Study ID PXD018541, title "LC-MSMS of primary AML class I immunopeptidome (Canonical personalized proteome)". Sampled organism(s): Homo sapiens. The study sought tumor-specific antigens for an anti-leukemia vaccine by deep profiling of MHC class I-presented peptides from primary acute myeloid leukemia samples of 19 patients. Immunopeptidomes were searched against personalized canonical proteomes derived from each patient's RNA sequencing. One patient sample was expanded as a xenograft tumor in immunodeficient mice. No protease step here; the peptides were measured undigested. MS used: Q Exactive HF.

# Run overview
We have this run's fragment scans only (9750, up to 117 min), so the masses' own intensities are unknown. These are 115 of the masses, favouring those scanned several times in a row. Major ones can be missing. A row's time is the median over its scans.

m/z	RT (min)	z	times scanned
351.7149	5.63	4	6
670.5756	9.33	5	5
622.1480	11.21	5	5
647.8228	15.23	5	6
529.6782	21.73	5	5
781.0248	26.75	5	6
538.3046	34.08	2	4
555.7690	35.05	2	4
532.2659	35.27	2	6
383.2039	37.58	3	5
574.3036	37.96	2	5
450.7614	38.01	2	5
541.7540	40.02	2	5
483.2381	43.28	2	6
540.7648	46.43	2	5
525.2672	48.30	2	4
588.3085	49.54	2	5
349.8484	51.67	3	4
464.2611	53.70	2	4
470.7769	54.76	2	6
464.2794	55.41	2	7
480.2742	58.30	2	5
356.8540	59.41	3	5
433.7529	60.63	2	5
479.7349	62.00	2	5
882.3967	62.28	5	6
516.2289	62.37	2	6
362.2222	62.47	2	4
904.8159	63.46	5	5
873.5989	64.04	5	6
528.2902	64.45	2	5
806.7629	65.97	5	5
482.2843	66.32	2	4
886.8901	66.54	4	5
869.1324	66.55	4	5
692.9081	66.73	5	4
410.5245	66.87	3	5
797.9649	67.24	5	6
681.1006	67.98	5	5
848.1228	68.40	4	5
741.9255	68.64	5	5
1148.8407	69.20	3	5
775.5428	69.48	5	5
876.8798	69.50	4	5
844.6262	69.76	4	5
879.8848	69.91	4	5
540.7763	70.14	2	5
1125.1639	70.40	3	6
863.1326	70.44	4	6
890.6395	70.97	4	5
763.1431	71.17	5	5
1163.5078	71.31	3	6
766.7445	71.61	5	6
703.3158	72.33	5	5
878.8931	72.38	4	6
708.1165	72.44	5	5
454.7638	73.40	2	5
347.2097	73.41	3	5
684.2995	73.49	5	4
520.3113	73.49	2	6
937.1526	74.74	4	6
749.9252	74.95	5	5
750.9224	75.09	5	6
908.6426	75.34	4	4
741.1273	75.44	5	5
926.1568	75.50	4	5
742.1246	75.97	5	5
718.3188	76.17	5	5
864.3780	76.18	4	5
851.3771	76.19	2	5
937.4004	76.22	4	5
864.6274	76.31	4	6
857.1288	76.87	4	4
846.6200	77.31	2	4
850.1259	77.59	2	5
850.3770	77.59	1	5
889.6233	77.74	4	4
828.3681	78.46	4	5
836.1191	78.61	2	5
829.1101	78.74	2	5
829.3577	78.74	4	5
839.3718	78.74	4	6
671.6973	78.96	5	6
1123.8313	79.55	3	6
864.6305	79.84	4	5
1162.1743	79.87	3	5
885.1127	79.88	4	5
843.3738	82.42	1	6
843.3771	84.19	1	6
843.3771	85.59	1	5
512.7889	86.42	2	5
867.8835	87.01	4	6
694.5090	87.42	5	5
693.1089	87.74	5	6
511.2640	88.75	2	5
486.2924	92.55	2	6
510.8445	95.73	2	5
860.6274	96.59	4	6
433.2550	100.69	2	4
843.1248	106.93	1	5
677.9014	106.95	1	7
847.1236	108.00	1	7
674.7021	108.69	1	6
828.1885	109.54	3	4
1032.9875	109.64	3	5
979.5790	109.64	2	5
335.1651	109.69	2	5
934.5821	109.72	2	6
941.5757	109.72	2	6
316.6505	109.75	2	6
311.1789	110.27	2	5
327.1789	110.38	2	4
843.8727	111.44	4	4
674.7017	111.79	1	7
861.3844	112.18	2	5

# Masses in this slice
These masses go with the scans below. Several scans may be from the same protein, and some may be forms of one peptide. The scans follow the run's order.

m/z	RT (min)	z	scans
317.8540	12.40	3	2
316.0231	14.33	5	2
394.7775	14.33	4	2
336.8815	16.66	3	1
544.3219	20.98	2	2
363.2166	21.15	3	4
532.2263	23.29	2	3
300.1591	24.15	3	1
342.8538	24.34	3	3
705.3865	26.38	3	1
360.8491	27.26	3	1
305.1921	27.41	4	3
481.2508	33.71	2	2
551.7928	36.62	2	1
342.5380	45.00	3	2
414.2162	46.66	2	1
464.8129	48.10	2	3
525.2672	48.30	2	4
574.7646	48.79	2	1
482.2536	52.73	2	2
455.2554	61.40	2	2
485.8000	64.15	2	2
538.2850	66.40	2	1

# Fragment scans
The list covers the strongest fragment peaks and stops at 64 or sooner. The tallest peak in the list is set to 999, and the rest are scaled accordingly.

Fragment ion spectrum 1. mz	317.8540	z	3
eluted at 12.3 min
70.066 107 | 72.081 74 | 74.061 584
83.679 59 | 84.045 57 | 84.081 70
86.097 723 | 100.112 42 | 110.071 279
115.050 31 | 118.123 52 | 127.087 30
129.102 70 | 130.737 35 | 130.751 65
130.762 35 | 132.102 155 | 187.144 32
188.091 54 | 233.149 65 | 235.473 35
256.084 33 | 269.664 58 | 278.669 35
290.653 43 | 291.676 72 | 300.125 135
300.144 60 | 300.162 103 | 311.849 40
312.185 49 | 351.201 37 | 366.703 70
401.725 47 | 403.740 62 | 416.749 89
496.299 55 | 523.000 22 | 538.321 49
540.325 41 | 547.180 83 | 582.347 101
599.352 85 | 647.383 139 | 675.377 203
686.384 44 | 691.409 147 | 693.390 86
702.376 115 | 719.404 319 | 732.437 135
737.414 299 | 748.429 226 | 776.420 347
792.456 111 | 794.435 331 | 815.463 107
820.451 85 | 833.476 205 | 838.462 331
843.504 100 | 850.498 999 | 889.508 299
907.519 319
Peptide matches:
#1 TPRARHTL (prob. 95%)
Protein: 5'-AMP-activated protein kinase catalytic subunit alpha-1 (PRKAA1, Q13131)
Fragment matches: y7 = 850.498, immonium L/I = 86.097, a1 = 74.061, b6 = 719.404, immonium H = 110.071, y7-NH3 = 833.476, y1 = 132.102, a6 = 691.409, b6-NH3 = 702.376, a7 = 792.456, immonium P = 70.066, b5 = 582.347, y7-H2O^2 = 416.749, b7 = 820.451, b5^2 = 291.676, y2 = 233.149, b7-H2O^2 = 401.725, prec-H2O^3 = 311.849, b6-H2O^2 = 351.201

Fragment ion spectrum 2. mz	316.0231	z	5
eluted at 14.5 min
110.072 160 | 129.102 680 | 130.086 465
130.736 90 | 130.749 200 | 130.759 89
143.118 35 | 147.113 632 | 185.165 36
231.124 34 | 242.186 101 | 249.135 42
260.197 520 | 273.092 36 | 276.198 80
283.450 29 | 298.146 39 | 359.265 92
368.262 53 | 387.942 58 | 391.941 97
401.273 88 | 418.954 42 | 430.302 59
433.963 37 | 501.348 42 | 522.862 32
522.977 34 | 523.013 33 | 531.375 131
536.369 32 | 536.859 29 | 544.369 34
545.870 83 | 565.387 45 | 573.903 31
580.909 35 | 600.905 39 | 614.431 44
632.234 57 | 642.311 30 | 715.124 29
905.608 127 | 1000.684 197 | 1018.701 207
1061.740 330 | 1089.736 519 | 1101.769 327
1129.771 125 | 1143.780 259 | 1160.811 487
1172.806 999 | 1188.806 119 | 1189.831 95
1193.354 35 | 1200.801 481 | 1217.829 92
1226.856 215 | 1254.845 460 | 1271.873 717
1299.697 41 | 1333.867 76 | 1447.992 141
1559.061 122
Peptide matches:
#1 KHKRKKVKLAVLK (prob. 99%)
Protein: Ubiquitin-ribosomal protein eS31 fusion protein (RPS27A, P62979)
Fragment matches: y1-H2O = 129.102, y1 = 147.113, y2 = 260.197, b10-NH3 = 1200.801, y1-NH3 = 130.086, immonium H = 110.072, y12 = 1447.992, b7 = 905.608, b9-NH3 = 1129.771, y2-H2O = 242.186, a10 = 1189.831, b10 = 1217.829, y3 = 359.265, y4 = 430.302, b9-NH3^2 = 565.387, b2-NH3 = 249.135, b10-NH3^2 = 600.905, b9^2 = 573.903

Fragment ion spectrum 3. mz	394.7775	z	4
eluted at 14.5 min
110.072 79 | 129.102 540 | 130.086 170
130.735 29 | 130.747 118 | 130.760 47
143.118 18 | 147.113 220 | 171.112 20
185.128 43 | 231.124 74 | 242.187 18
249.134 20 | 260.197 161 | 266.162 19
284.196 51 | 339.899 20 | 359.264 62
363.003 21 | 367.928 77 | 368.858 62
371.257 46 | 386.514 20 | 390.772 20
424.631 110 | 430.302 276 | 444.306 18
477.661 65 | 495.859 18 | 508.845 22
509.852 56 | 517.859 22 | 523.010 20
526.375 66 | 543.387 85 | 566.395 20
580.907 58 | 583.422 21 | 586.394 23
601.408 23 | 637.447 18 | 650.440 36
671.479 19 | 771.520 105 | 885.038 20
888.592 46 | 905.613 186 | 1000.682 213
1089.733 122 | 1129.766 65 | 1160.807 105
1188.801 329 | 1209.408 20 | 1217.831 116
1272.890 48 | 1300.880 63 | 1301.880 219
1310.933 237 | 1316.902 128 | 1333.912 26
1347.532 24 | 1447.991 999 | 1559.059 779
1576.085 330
Same neutral mass as scan 2, at another charge and at about the same time. Recurring here: that scan's b7, b10, y1, y2, y3, y4 and y12.
Peptide matches:
#1 KHKRKKVKLAVLK (prob. 99%)
Protein: Ubiquitin-ribosomal protein eS31 fusion protein (RPS27A, P62979)
Fragment matches: y12 = 1447.991, y1-H2O = 129.102, prec = 1576.085, y4 = 430.302, y11 = 1310.933, y1 = 147.113, b7 = 905.613, y1-NH3 = 130.086, y2 = 260.197, b11 = 1316.902, b10 = 1217.831, y5 = 543.387, immonium H = 110.072, b9-NH3 = 1129.766, y3 = 359.264, int LAV = 284.196, b7-NH3 = 888.592, int LA = 185.128, b11-NH3^2 = 650.440, b8-NH3^2 = 508.845, b2-NH3 = 249.134, int AV = 171.112, y6 = 671.479, b2 = 266.162, b7-H2O^2 = 444.306, y2-H2O = 242.187, int AV-CO = 143.118

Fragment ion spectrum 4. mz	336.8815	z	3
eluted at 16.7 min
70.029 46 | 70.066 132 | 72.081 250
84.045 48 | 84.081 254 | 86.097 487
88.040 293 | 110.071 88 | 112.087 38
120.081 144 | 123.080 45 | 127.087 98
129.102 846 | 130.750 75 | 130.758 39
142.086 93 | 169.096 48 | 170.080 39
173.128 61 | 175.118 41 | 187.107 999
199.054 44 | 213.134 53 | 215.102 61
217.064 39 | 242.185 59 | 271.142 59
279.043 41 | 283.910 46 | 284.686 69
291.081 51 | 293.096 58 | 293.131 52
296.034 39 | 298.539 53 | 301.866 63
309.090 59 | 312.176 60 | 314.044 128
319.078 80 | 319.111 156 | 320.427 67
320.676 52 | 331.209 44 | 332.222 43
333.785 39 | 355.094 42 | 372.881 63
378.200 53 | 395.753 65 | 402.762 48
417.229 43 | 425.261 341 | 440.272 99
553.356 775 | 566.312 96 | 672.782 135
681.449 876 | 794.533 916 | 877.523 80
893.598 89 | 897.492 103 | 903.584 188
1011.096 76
Peptide matches:
#1 DVIKKHRI (prob. 99%)
Protein: DNA-directed RNA polymerase III subunit RPC1 (POLR3A, O14802)
Fragment matches: a2 = 187.107, y6 = 794.533, y5 = 681.449, y4 = 553.356, immonium L/I = 86.097, y3 = 425.261, a1 = 88.040, immonium K-NH3 = 84.081, immonium V = 72.081, y7 = 893.598, immonium H = 110.071, b2 = 215.102, int IK = 242.185, y3^2 = 213.134, y7^3 = 298.539, prec-NH3^3 = 331.209, immonium R-NH3 = 112.087

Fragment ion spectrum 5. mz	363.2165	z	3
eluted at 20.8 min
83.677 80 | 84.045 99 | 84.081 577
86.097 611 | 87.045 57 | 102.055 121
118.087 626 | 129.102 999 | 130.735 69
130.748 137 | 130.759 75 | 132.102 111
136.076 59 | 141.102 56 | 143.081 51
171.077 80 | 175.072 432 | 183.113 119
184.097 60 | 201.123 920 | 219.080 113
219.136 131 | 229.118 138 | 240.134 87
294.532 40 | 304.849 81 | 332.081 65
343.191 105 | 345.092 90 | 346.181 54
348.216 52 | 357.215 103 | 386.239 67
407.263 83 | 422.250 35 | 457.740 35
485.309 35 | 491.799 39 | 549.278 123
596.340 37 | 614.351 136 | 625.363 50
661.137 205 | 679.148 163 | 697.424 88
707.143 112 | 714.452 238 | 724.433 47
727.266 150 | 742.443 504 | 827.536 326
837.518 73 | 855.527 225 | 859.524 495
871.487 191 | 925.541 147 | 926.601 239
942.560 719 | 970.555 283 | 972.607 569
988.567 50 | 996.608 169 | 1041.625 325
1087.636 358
Peptide matches:
#1 DLKEKKEVV (prob. 95%)
Protein: Prothymosin alpha (PTMA, P06454)
Fragment matches: a2 = 201.123, a8 = 942.560, y1 = 118.087, immonium L/I = 86.097, immonium K-NH3 = 84.081, y8 = 972.607, b6 = 742.443, y7 = 859.524, prec = 1087.636, b8 = 970.555, a6 = 714.452, b7 = 871.487, b2 = 229.118, b5 = 614.351, immonium E = 102.055, b3 = 357.215, immonium E-H2O = 84.045, int KEK = 386.239, b6-H2O = 724.433, b5-H2O = 596.340, int KKEV = 485.309

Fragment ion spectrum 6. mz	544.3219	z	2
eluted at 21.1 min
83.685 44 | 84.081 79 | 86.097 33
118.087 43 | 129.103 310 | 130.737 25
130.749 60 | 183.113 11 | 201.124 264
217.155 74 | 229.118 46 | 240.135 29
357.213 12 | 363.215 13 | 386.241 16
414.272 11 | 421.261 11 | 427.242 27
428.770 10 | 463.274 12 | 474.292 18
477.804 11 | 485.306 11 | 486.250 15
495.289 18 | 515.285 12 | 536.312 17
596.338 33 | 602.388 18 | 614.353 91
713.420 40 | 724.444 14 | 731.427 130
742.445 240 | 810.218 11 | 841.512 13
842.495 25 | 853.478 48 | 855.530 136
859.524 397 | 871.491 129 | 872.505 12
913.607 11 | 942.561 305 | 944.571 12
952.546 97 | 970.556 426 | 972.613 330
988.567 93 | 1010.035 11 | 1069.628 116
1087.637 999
Same neutral mass as scan 5, at another charge and at about the same time. Recurring here: scan 5's b3, b5, b6, b7, b8, y1, y7 and y8.
Peptide matches:
#1 DLKEKKEVV (prob. 99%)
Protein: Prothymosin alpha (PTMA, P06454)
Fragment matches: prec = 1087.637, b8 = 970.556, y7 = 859.524, y8 = 972.613, a8 = 942.561, a2 = 201.124, b6 = 742.445, y6 = 731.427, b7 = 871.491, b8-H2O = 952.546, b5 = 614.353, immonium K-NH3 = 84.081, y2 = 217.155, b7-H2O = 853.478, b2 = 229.118, y1 = 118.087, y6-H2O = 713.420, b5-H2O = 596.338, immonium L/I = 86.097, b7-H2O^2 = 427.242, y7-NH3 = 842.495, y4 = 474.292, y5 = 602.388, int KEK = 386.241, b4 = 486.250, b6-H2O = 724.444, b6-NH3^2 = 363.215, y7-H2O = 841.512, int EKKE = 515.285, b3 = 357.213, int KKEV = 485.306, y7-H2O^2 = 421.261, y8-H2O^2 = 477.804

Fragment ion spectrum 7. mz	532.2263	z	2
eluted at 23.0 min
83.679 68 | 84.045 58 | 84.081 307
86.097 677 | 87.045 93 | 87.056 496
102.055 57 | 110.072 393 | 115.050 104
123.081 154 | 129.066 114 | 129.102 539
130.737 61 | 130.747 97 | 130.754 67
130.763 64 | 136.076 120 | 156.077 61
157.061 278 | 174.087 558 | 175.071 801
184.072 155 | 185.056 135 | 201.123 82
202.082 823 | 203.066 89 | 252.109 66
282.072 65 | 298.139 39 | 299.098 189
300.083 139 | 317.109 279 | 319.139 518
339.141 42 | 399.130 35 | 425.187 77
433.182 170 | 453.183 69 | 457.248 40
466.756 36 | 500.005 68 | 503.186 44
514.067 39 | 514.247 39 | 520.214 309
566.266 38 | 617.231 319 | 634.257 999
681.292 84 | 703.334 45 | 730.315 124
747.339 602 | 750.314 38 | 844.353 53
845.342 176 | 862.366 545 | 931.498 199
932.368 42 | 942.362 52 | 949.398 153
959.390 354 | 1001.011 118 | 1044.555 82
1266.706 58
Peptide matches:
#1 NSDINSNHY (prob. 99%)
Protein: Cytosolic carboxypeptidase 1 (AGTPBP1, Q9UPW5)
Fragment matches: y5 = 634.257, b2 = 202.082, int SD-CO = 175.071, immonium L/I = 86.097, y6 = 747.339, a2 = 174.087, y7 = 862.366, y2 = 319.139, a1 = 87.056, immonium H = 110.072, y5-NH3 = 617.231, y4 = 520.214, b3 = 317.109, b3-H2O = 299.098, y7-NH3 = 845.342, y3 = 433.182, b2-H2O = 184.072, y8 = 949.398, b3-NH3 = 300.083, b2-NH3 = 185.056, y6-NH3 = 730.315, immonium Y = 136.076, int SD = 203.066, int NSNH = 453.183, int NH = 252.109, y7-H2O = 844.353, y4-NH3 = 503.186, int SNH = 339.141, y8-NH3 = 932.368

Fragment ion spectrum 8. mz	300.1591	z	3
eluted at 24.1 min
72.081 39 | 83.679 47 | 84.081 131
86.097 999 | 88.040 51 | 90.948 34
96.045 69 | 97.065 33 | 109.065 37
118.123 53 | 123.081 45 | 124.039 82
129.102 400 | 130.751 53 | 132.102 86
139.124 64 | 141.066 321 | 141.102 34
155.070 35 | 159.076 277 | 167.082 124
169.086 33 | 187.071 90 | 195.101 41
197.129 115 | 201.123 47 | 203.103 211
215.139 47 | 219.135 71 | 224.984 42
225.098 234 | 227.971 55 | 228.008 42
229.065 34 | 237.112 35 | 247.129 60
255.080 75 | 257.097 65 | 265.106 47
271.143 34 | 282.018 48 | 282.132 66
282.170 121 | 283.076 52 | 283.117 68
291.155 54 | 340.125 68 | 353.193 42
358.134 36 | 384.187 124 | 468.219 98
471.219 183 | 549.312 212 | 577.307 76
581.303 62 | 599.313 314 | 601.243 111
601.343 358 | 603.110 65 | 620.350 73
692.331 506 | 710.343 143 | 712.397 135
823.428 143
Peptide matches:
#1 GEIKSHDL (prob. 99%)
Protein: E3 ubiquitin-protein ligase Itchy homolog (ITCH, Q96J02)
Fragment matches: immonium L/I = 86.097, y5 = 599.313, a2 = 159.076, y4 = 471.219, y7-H2O = 823.428, y6 = 712.397, immonium K-NH3 = 84.081, y3 = 384.187, int KSHD = 468.219, b2 = 187.071, y1 = 132.102, int SHD = 340.125, y5-H2O = 581.303, y2 = 247.129, y5-H2O^2 = 291.155, immonium D = 88.040, int KSH = 353.193

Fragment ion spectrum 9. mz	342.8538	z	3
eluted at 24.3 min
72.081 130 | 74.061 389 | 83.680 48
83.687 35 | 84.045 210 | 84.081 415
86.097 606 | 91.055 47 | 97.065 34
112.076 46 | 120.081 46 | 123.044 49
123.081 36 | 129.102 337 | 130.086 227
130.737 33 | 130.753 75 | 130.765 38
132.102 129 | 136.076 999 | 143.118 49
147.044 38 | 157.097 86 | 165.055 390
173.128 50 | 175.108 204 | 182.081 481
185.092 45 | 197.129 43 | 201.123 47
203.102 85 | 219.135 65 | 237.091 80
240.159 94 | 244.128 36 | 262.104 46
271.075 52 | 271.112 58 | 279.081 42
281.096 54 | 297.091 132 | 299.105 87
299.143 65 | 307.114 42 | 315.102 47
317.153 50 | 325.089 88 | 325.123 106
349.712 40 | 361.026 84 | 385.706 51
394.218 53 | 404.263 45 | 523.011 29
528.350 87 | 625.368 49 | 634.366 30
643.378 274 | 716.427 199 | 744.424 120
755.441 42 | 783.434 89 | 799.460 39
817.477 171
Peptide matches:
#1 KDASKITTY (prob. 90%)
Protein: E3 ubiquitin-protein ligase MYCBP2 (MYCBP2, O75592)
Fragment matches: immonium Y = 136.076, immonium L/I = 86.097, y1 = 182.081, immonium K-NH3 = 84.081, immonium T = 74.061, b6 = 643.378, a7 = 716.427, b7 = 744.424, y7 = 783.434, b2 = 244.128

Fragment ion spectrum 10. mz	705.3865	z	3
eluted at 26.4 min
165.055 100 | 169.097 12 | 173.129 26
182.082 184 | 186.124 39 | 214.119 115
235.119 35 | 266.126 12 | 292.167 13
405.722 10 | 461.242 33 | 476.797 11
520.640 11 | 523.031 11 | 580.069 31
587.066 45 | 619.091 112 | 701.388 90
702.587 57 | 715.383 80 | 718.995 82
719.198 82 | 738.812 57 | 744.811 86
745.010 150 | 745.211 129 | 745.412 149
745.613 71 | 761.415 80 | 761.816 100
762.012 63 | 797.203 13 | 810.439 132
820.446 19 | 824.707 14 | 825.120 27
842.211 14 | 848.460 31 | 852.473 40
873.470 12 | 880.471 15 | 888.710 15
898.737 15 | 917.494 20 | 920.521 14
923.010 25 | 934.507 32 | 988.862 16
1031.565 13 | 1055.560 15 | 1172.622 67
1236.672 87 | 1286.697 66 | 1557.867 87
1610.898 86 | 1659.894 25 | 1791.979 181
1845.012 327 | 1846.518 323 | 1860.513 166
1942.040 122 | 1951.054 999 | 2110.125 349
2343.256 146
Peptide matches: unassigned

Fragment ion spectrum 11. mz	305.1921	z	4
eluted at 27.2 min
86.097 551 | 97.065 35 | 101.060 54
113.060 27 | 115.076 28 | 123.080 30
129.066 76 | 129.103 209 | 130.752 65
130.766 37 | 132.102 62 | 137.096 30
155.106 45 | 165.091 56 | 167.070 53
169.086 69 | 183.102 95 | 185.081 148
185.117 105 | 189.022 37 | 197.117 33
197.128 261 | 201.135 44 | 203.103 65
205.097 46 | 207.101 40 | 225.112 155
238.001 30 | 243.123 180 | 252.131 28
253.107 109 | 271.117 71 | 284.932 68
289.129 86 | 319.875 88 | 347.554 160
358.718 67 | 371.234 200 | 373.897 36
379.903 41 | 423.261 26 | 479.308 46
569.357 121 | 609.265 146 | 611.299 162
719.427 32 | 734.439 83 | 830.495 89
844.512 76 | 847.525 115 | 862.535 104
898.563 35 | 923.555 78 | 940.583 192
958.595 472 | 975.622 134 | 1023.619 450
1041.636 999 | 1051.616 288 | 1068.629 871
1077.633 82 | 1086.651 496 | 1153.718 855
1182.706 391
Peptide matches:
#1 EIKKRFRQL (prob. 98%)
Protein: DnaJ homolog subfamily C member 8 (DNAJC8, O75937)
Fragment matches: immonium L/I = 86.097, b8 = 1086.651, b7 = 958.595, b3 = 371.234, b7-H2O = 940.583, y7 = 975.622, y6 = 847.525, y6-NH3 = 830.495, y1 = 132.102, y5 = 719.427

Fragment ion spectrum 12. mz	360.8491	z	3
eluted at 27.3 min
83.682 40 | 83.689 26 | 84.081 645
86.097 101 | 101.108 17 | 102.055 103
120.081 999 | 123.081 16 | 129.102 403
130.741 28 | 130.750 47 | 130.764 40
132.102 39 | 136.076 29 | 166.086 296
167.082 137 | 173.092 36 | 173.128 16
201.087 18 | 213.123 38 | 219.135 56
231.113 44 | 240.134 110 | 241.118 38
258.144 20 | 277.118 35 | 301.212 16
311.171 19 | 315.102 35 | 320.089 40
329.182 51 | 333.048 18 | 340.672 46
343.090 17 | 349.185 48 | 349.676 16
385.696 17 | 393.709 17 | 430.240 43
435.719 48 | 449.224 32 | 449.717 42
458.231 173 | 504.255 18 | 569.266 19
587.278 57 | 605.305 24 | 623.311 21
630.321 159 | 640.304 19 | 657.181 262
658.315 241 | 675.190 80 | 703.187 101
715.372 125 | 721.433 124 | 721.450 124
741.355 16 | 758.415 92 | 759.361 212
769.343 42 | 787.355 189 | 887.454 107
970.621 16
Peptide matches:
#1 KEAETRAEF (prob. 99%)
Protein: Tropomyosin alpha-4 chain (TPM4, P67936) (or a close relative)
Fragment matches: immonium F = 120.081, immonium K-NH3 = 84.081, y1 = 166.086, b6 = 715.372, b2-H2O = 240.134, immonium E = 102.055, b3 = 329.182, b6-H2O^2 = 349.185, b8-NH3^2 = 449.717, b2-NH3 = 241.118, y2-H2O = 277.118, b8-H2O^2 = 449.224, y5-H2O = 605.305, y5 = 623.311, b2 = 258.144, b3-H2O = 311.171, y4-H2O = 504.255, b7^2 = 393.709, a1 = 101.108, b6-NH3^2 = 349.676

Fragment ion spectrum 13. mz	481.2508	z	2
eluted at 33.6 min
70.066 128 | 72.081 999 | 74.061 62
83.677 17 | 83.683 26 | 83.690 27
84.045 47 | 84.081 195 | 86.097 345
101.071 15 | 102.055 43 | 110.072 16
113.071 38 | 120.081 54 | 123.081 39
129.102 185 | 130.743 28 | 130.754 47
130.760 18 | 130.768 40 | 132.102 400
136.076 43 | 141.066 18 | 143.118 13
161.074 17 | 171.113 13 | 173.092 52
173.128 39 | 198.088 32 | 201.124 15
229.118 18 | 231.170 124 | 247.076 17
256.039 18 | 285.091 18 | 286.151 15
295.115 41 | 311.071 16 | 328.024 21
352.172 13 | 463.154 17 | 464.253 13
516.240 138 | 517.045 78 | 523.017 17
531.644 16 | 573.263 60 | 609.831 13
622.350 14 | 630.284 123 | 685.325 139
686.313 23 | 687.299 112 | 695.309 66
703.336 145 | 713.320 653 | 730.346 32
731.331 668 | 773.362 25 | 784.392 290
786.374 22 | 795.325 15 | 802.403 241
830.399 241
Peptide matches:
#1 RETEGGTVL (prob. 99%)
Protein: Structural maintenance of chromosomes protein 3 (SMC3, Q9UQE7)
Fragment matches: immonium V = 72.081, b7 = 731.331, b7-H2O = 713.320, y1 = 132.102, immonium L/I = 86.097, a8 = 802.403, b8 = 830.399, a7 = 703.336, b4 = 516.240, y2 = 231.170, b6 = 630.284, immonium T = 74.061, b5 = 573.263, immonium E-H2O = 84.045, immonium E = 102.055, int TV-CO = 173.128, b2 = 286.151, int TV = 201.124

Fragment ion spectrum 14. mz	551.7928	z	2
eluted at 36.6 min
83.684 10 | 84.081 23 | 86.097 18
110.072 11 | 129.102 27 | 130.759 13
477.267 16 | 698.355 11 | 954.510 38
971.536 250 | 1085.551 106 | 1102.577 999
Peptide matches:
#1 REAQVNVRM (prob. 90%)
Protein: Thyroid hormone receptor-associated protein 3 (THRAP3, Q9Y2W1)
Fragment matches: prec = 1102.577, b8^2 = 477.267, b6 = 698.355

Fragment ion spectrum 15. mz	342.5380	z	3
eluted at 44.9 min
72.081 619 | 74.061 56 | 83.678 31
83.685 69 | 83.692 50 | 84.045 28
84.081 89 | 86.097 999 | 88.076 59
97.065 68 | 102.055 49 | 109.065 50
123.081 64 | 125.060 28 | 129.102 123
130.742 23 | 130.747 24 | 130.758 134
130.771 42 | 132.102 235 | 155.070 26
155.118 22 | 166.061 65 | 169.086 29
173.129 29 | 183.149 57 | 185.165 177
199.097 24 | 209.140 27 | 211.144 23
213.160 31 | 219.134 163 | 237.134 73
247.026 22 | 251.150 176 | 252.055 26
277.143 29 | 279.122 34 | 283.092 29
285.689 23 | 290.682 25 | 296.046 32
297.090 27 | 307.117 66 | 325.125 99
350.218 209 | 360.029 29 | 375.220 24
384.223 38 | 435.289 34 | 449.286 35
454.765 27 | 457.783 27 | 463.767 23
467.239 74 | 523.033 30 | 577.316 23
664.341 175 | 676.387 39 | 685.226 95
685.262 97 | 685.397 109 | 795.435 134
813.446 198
Peptide matches:
#1 VLHVKTESL (prob. 99%)
Protein: Cyclic AMP-dependent transcription factor ATF-6 beta (ATF6B, Q99941)
Fragment matches: immonium L/I = 86.097, immonium V = 72.081, y1 = 132.102, b3 = 350.218, y7 = 813.446, a2 = 185.165, int LH = 251.150, y2 = 219.134, y7-H2O = 795.435, immonium K-NH3 = 84.081, int HV = 237.134, immonium T = 74.061, immonium E = 102.055, y6 = 676.387, b4 = 449.286, b2 = 213.160, immonium E-H2O = 84.045, int HV-CO = 209.140, y8-H2O^2 = 454.765, y8^2 = 463.767, y5 = 577.316

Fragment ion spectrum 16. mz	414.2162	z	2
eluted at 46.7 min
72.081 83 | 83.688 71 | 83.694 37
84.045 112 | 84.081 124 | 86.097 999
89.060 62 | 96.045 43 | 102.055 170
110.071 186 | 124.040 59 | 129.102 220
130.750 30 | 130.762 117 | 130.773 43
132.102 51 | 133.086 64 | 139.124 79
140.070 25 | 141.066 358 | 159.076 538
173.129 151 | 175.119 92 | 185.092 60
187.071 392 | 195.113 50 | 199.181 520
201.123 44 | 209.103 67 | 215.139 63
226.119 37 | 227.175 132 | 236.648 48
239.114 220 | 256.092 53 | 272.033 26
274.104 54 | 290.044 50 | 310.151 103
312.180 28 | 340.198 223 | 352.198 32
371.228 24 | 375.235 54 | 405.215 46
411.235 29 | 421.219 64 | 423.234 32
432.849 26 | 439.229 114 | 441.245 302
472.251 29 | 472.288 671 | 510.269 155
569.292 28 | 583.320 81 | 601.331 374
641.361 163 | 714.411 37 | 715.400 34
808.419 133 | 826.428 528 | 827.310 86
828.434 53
Peptide matches:
#1 GESITHAL (prob. 99%)
Protein: Adenylyl cyclase-associated protein 1 (CAP1, Q01518)
Fragment matches: immonium L/I = 86.097, a2 = 159.076, b2 = 187.071, y4 = 441.245, y3 = 340.198, immonium H = 110.071, immonium E = 102.055, y6 = 641.361, int SITH = 439.229, immonium E-H2O = 84.045, int THA = 310.151, b3 = 274.104, b3-H2O = 256.092, y1 = 132.102, prec-H2O^2 = 405.215, y4-H2O = 423.234, int ITH = 352.198, y6-H2O^2 = 312.180

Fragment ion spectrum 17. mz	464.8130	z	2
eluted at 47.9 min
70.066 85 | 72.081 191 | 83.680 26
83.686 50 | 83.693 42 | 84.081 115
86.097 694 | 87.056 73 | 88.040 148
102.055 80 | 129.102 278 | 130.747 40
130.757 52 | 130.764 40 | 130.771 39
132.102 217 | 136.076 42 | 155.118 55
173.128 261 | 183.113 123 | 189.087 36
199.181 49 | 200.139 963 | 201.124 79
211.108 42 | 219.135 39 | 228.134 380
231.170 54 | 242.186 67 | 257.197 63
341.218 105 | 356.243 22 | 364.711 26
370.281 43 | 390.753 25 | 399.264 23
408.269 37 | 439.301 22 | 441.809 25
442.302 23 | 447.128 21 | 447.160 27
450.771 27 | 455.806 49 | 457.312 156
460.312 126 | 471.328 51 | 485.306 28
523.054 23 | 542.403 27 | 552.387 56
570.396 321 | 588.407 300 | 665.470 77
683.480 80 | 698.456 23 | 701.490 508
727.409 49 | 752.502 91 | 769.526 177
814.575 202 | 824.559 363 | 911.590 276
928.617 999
Peptide matches:
#1 NLIKKTVL (prob. 99%)
Protein: WD repeat-containing protein 43 (WDR43, Q15061)
Fragment matches: prec = 928.617, a2 = 200.139, immonium L/I = 86.097, y6 = 701.490, b2 = 228.134, y5-H2O = 570.396, y5 = 588.407, int TV-CO = 173.128, y1 = 132.102, y7 = 814.575, immonium V = 72.081, int KKTV = 457.312, y4 = 460.312, int TV-H2O = 183.113, immonium K-NH3 = 84.081, b3 = 341.218, y6-H2O = 683.480, int TV = 201.124, a1 = 87.056, int IK = 242.186, int KK = 257.197, y2 = 231.170, int IKKT = 471.328, prec-H2O^2 = 455.806, int IKK = 370.281, b2-NH3 = 211.108, b7-NH3^2 = 390.753, y4-H2O = 442.302, b7^2 = 399.264, b6 = 698.456

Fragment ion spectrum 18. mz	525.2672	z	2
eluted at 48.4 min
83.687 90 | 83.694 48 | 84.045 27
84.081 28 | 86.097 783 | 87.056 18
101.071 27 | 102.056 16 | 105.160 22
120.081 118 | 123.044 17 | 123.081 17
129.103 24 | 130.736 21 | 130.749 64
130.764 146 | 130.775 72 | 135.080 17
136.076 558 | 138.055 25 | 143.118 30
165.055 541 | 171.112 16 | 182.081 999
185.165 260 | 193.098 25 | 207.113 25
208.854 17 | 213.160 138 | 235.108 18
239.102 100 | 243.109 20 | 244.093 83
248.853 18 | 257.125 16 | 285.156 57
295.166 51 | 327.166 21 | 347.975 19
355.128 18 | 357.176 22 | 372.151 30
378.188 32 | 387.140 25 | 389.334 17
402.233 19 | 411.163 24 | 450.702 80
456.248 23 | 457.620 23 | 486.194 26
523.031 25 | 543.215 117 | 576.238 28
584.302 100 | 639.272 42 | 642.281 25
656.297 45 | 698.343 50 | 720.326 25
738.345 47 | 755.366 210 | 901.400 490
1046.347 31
Peptide matches:
#1 VIDQQNGLY (prob. 99%)
Protein: Replication protein A 70 kDa DNA-binding subunit (RPA1, P27694)
Fragment matches: y1 = 182.081, immonium L/I = 86.097, immonium Y = 136.076, a2 = 185.165, b7 = 755.366, b2 = 213.160, b5 = 584.302, int DQ = 244.093, int NGL = 285.156, y2 = 295.166, b6 = 698.343, b7-NH3 = 738.345, int DQQ = 372.151, int GL-CO = 143.118, immonium Q-NH3 = 84.045, immonium Q = 101.071, int DQQN = 486.194, b4 = 456.248, int IDQ = 357.176, int QN = 243.109, immonium N = 87.056, int QQ = 257.125, int GL = 171.112

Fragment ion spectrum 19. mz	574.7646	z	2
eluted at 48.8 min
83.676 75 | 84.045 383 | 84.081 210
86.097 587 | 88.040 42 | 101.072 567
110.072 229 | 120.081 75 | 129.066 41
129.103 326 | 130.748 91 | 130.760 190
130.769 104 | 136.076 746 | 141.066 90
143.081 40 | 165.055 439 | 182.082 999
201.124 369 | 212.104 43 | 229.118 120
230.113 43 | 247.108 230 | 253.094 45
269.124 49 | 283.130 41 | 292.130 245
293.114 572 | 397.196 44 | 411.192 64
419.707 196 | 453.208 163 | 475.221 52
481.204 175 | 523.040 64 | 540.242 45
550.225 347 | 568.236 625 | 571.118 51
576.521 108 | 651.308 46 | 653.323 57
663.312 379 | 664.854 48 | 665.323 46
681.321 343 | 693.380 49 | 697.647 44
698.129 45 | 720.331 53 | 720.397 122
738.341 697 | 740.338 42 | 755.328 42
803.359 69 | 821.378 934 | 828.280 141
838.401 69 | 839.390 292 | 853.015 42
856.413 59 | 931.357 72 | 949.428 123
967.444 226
Peptide matches:
#1 DLDHSIGTQY (prob. 99%)
Protein: TOX high mobility group box family member 4 (TOX4, O94842)
Fragment matches: y1 = 182.082, b8-H2O = 821.378, immonium Y = 136.076, b7 = 738.341, b5 = 568.236, immonium L/I = 86.097, y2-NH3 = 293.114, immonium Q = 101.072, immonium Q-NH3 = 84.045, b6-H2O = 663.312, a2 = 201.124, b5-H2O = 550.225, b6 = 681.321, b8 = 839.390, y2-H2O = 292.130, immonium H = 110.072, b9 = 967.444, b4 = 481.204, a4 = 453.208, b2 = 229.118, y3 = 411.192, a6 = 653.323, b7-H2O = 720.331, b9-H2O^2 = 475.221, int DH = 253.094, a5 = 540.242, int TQ-H2O = 212.104, int TQ = 230.113, a1 = 88.040

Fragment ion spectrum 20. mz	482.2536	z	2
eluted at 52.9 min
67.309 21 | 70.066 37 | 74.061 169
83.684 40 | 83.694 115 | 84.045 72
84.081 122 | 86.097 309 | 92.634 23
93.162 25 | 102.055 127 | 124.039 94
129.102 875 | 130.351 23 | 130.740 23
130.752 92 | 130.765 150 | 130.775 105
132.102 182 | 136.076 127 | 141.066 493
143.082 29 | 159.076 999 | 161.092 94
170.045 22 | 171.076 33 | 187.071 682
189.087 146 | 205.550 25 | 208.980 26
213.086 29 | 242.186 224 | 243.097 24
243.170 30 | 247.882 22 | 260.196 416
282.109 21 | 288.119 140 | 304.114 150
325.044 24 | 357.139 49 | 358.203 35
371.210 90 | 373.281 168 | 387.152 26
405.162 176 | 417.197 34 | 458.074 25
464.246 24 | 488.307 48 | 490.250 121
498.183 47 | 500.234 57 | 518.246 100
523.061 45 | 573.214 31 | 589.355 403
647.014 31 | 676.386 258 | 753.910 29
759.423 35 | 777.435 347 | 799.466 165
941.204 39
Peptide matches:
#1 GETSTDLKL (prob. 99%)
Protein: U5 small nuclear ribonucleoprotein 200 kDa helicase (SNRNP200, O75643)
Fragment matches: a2 = 159.076, b2 = 187.071, y2 = 260.196, y5 = 589.355, y7 = 777.435, immonium L/I = 86.097, y6 = 676.386, y2-H2O = 242.186, y1 = 132.102, int TSTD = 405.162, immonium T = 74.061, y3 = 373.281, int STD = 304.114, int TS = 189.087, b3 = 288.119, immonium E = 102.055, immonium K-NH3 = 84.081, int TS-CO = 161.092, immonium E-H2O = 84.045, b4-H2O = 357.139, y4 = 488.307, y7-H2O = 759.423, int STDL = 417.197, int TS-H2O = 171.076, b6-H2O = 573.214, y2-NH3 = 243.170

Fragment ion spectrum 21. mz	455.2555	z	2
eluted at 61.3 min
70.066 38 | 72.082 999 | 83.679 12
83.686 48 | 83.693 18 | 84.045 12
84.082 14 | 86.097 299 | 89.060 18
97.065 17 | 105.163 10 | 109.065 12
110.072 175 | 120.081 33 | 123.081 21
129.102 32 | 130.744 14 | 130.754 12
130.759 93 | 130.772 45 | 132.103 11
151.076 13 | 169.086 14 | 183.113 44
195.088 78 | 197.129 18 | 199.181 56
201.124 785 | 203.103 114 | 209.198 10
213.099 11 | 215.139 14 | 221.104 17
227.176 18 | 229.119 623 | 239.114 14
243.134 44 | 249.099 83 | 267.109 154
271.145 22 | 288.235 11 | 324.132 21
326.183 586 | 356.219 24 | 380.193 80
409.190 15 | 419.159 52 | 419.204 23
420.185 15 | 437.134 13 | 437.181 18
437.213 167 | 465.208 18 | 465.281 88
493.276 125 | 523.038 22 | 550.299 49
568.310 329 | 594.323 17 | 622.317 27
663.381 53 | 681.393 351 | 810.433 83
Peptide matches:
#1 VEIIEHGL (prob. 99%)
Protein: Splicing factor 3B subunit 1 (SF3B1, O75533)
Fragment matches: immonium V = 72.082, a2 = 201.124, b2 = 229.119, y3 = 326.183, y6 = 681.393, y5 = 568.310, immonium L/I = 86.097, immonium H = 110.072, y4-H2O = 437.213, int EH = 267.109, int IIEH = 493.276, int EH-H2O = 249.099, y7 = 810.433, int IEH = 380.193, int HG = 195.088, int II-CO = 199.181, y6-H2O = 663.381, y5-H2O = 550.299, int EI = 243.134, int EII = 356.219, int EHG = 324.132, int II = 227.176, int EI-CO = 215.139, int EH-CO = 239.114, immonium E-H2O = 84.045, y1 = 132.103

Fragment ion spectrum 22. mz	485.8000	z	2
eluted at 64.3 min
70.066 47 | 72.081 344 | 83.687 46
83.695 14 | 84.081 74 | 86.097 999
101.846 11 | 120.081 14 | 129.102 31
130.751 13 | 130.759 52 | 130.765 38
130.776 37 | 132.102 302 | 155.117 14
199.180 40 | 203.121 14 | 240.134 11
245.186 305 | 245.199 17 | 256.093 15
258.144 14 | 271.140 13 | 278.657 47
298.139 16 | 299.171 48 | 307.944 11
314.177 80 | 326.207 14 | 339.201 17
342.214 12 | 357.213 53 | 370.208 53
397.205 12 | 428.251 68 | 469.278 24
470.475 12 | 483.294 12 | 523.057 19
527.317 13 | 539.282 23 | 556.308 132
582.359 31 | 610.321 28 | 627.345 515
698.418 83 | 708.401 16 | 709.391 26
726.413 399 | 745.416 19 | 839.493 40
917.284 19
Peptide matches:
#1 KEVAQAVLL (prob. 99%)
Protein: Serine palmitoyltransferase 1 (SPTLC1, O15269)
Fragment matches: immonium L/I = 86.097, b6 = 627.345, b7 = 726.413, immonium V = 72.081, y2 = 245.186, y1 = 132.102, b5 = 556.308, a7 = 698.418, b6^2 = 314.177, immonium K-NH3 = 84.081, b4 = 428.251, int VAQA = 370.208, b3 = 357.213, int VAQ = 299.171, b5^2 = 278.657, b8 = 839.493, b6-NH3 = 610.321, b7-NH3 = 709.391, b5-NH3 = 539.282, b3-H2O = 339.201, b7-H2O = 708.401, b2 = 258.144, int AQA = 271.140, b2-H2O = 240.134

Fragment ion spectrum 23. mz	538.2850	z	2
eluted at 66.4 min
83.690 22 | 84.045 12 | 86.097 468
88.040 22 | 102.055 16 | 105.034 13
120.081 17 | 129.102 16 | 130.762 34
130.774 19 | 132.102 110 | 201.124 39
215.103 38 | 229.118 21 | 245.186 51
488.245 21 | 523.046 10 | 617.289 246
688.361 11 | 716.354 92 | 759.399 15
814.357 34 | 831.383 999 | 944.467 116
Peptide matches:
#1 RETTEVDLL (prob. 99%)
Protein: ATP-binding cassette sub-family F member 2 (ABCF2, Q9UG63)
Fragment matches: b7 = 831.383, immonium L/I = 86.097, b5 = 617.289, b8 = 944.467, y1 = 132.102, b6 = 716.354, y2 = 245.186, int EV-CO = 201.124, int VD = 215.103, b7-NH3 = 814.357, immonium D = 88.040, b4 = 488.245, int EV = 229.118, immonium E = 102.055, immonium E-H2O = 84.045, a6 = 688.361

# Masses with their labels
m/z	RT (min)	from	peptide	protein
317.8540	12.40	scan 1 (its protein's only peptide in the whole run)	TPRARHTL	PRKAA1 (rests on one peptide)
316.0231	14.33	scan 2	KHKRKKVKLAVLK	RPS27A
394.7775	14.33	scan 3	KHKRKKVKLAVLK	RPS27A
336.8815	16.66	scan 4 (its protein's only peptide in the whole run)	DVIKKHRI	POLR3A (rests on one peptide)
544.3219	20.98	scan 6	DLKEKKEVV	PTMA
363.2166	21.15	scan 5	DLKEKKEVV	PTMA
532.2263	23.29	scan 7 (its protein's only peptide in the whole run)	NSDINSNHY	AGTPBP1 (rests on one peptide)
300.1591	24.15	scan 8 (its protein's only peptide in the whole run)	GEIKSHDL	ITCH (rests on one peptide)
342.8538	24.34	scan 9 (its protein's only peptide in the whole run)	KDASKITTY	MYCBP2 (rests on one peptide)
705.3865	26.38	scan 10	unknown	-
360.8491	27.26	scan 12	KEAETRAEF	TPM4 (or a close relative)
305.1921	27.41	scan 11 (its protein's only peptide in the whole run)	EIKKRFRQL	DNAJC8 (rests on one peptide)
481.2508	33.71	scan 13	RETEGGTVL	SMC3
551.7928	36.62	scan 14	REAQVNVRM	THRAP3
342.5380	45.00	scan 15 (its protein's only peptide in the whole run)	VLHVKTESL	ATF6B (rests on one peptide)
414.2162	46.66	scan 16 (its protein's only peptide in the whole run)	GESITHAL	CAP1 (rests on one peptide)
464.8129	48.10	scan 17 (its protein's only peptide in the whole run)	NLIKKTVL	WDR43 (rests on one peptide)
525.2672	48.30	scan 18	VIDQQNGLY	RPA1
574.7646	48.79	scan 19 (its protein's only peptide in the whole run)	DLDHSIGTQY	TOX4 (rests on one peptide)
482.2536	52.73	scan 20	GETSTDLKL	SNRNP200
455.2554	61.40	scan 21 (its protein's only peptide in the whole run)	VEIIEHGL	SF3B1 (rests on one peptide)
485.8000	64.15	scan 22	KEVAQAVLL	SPTLC1
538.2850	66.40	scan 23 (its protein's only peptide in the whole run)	RETTEVDLL	ABCF2 (rests on one peptide)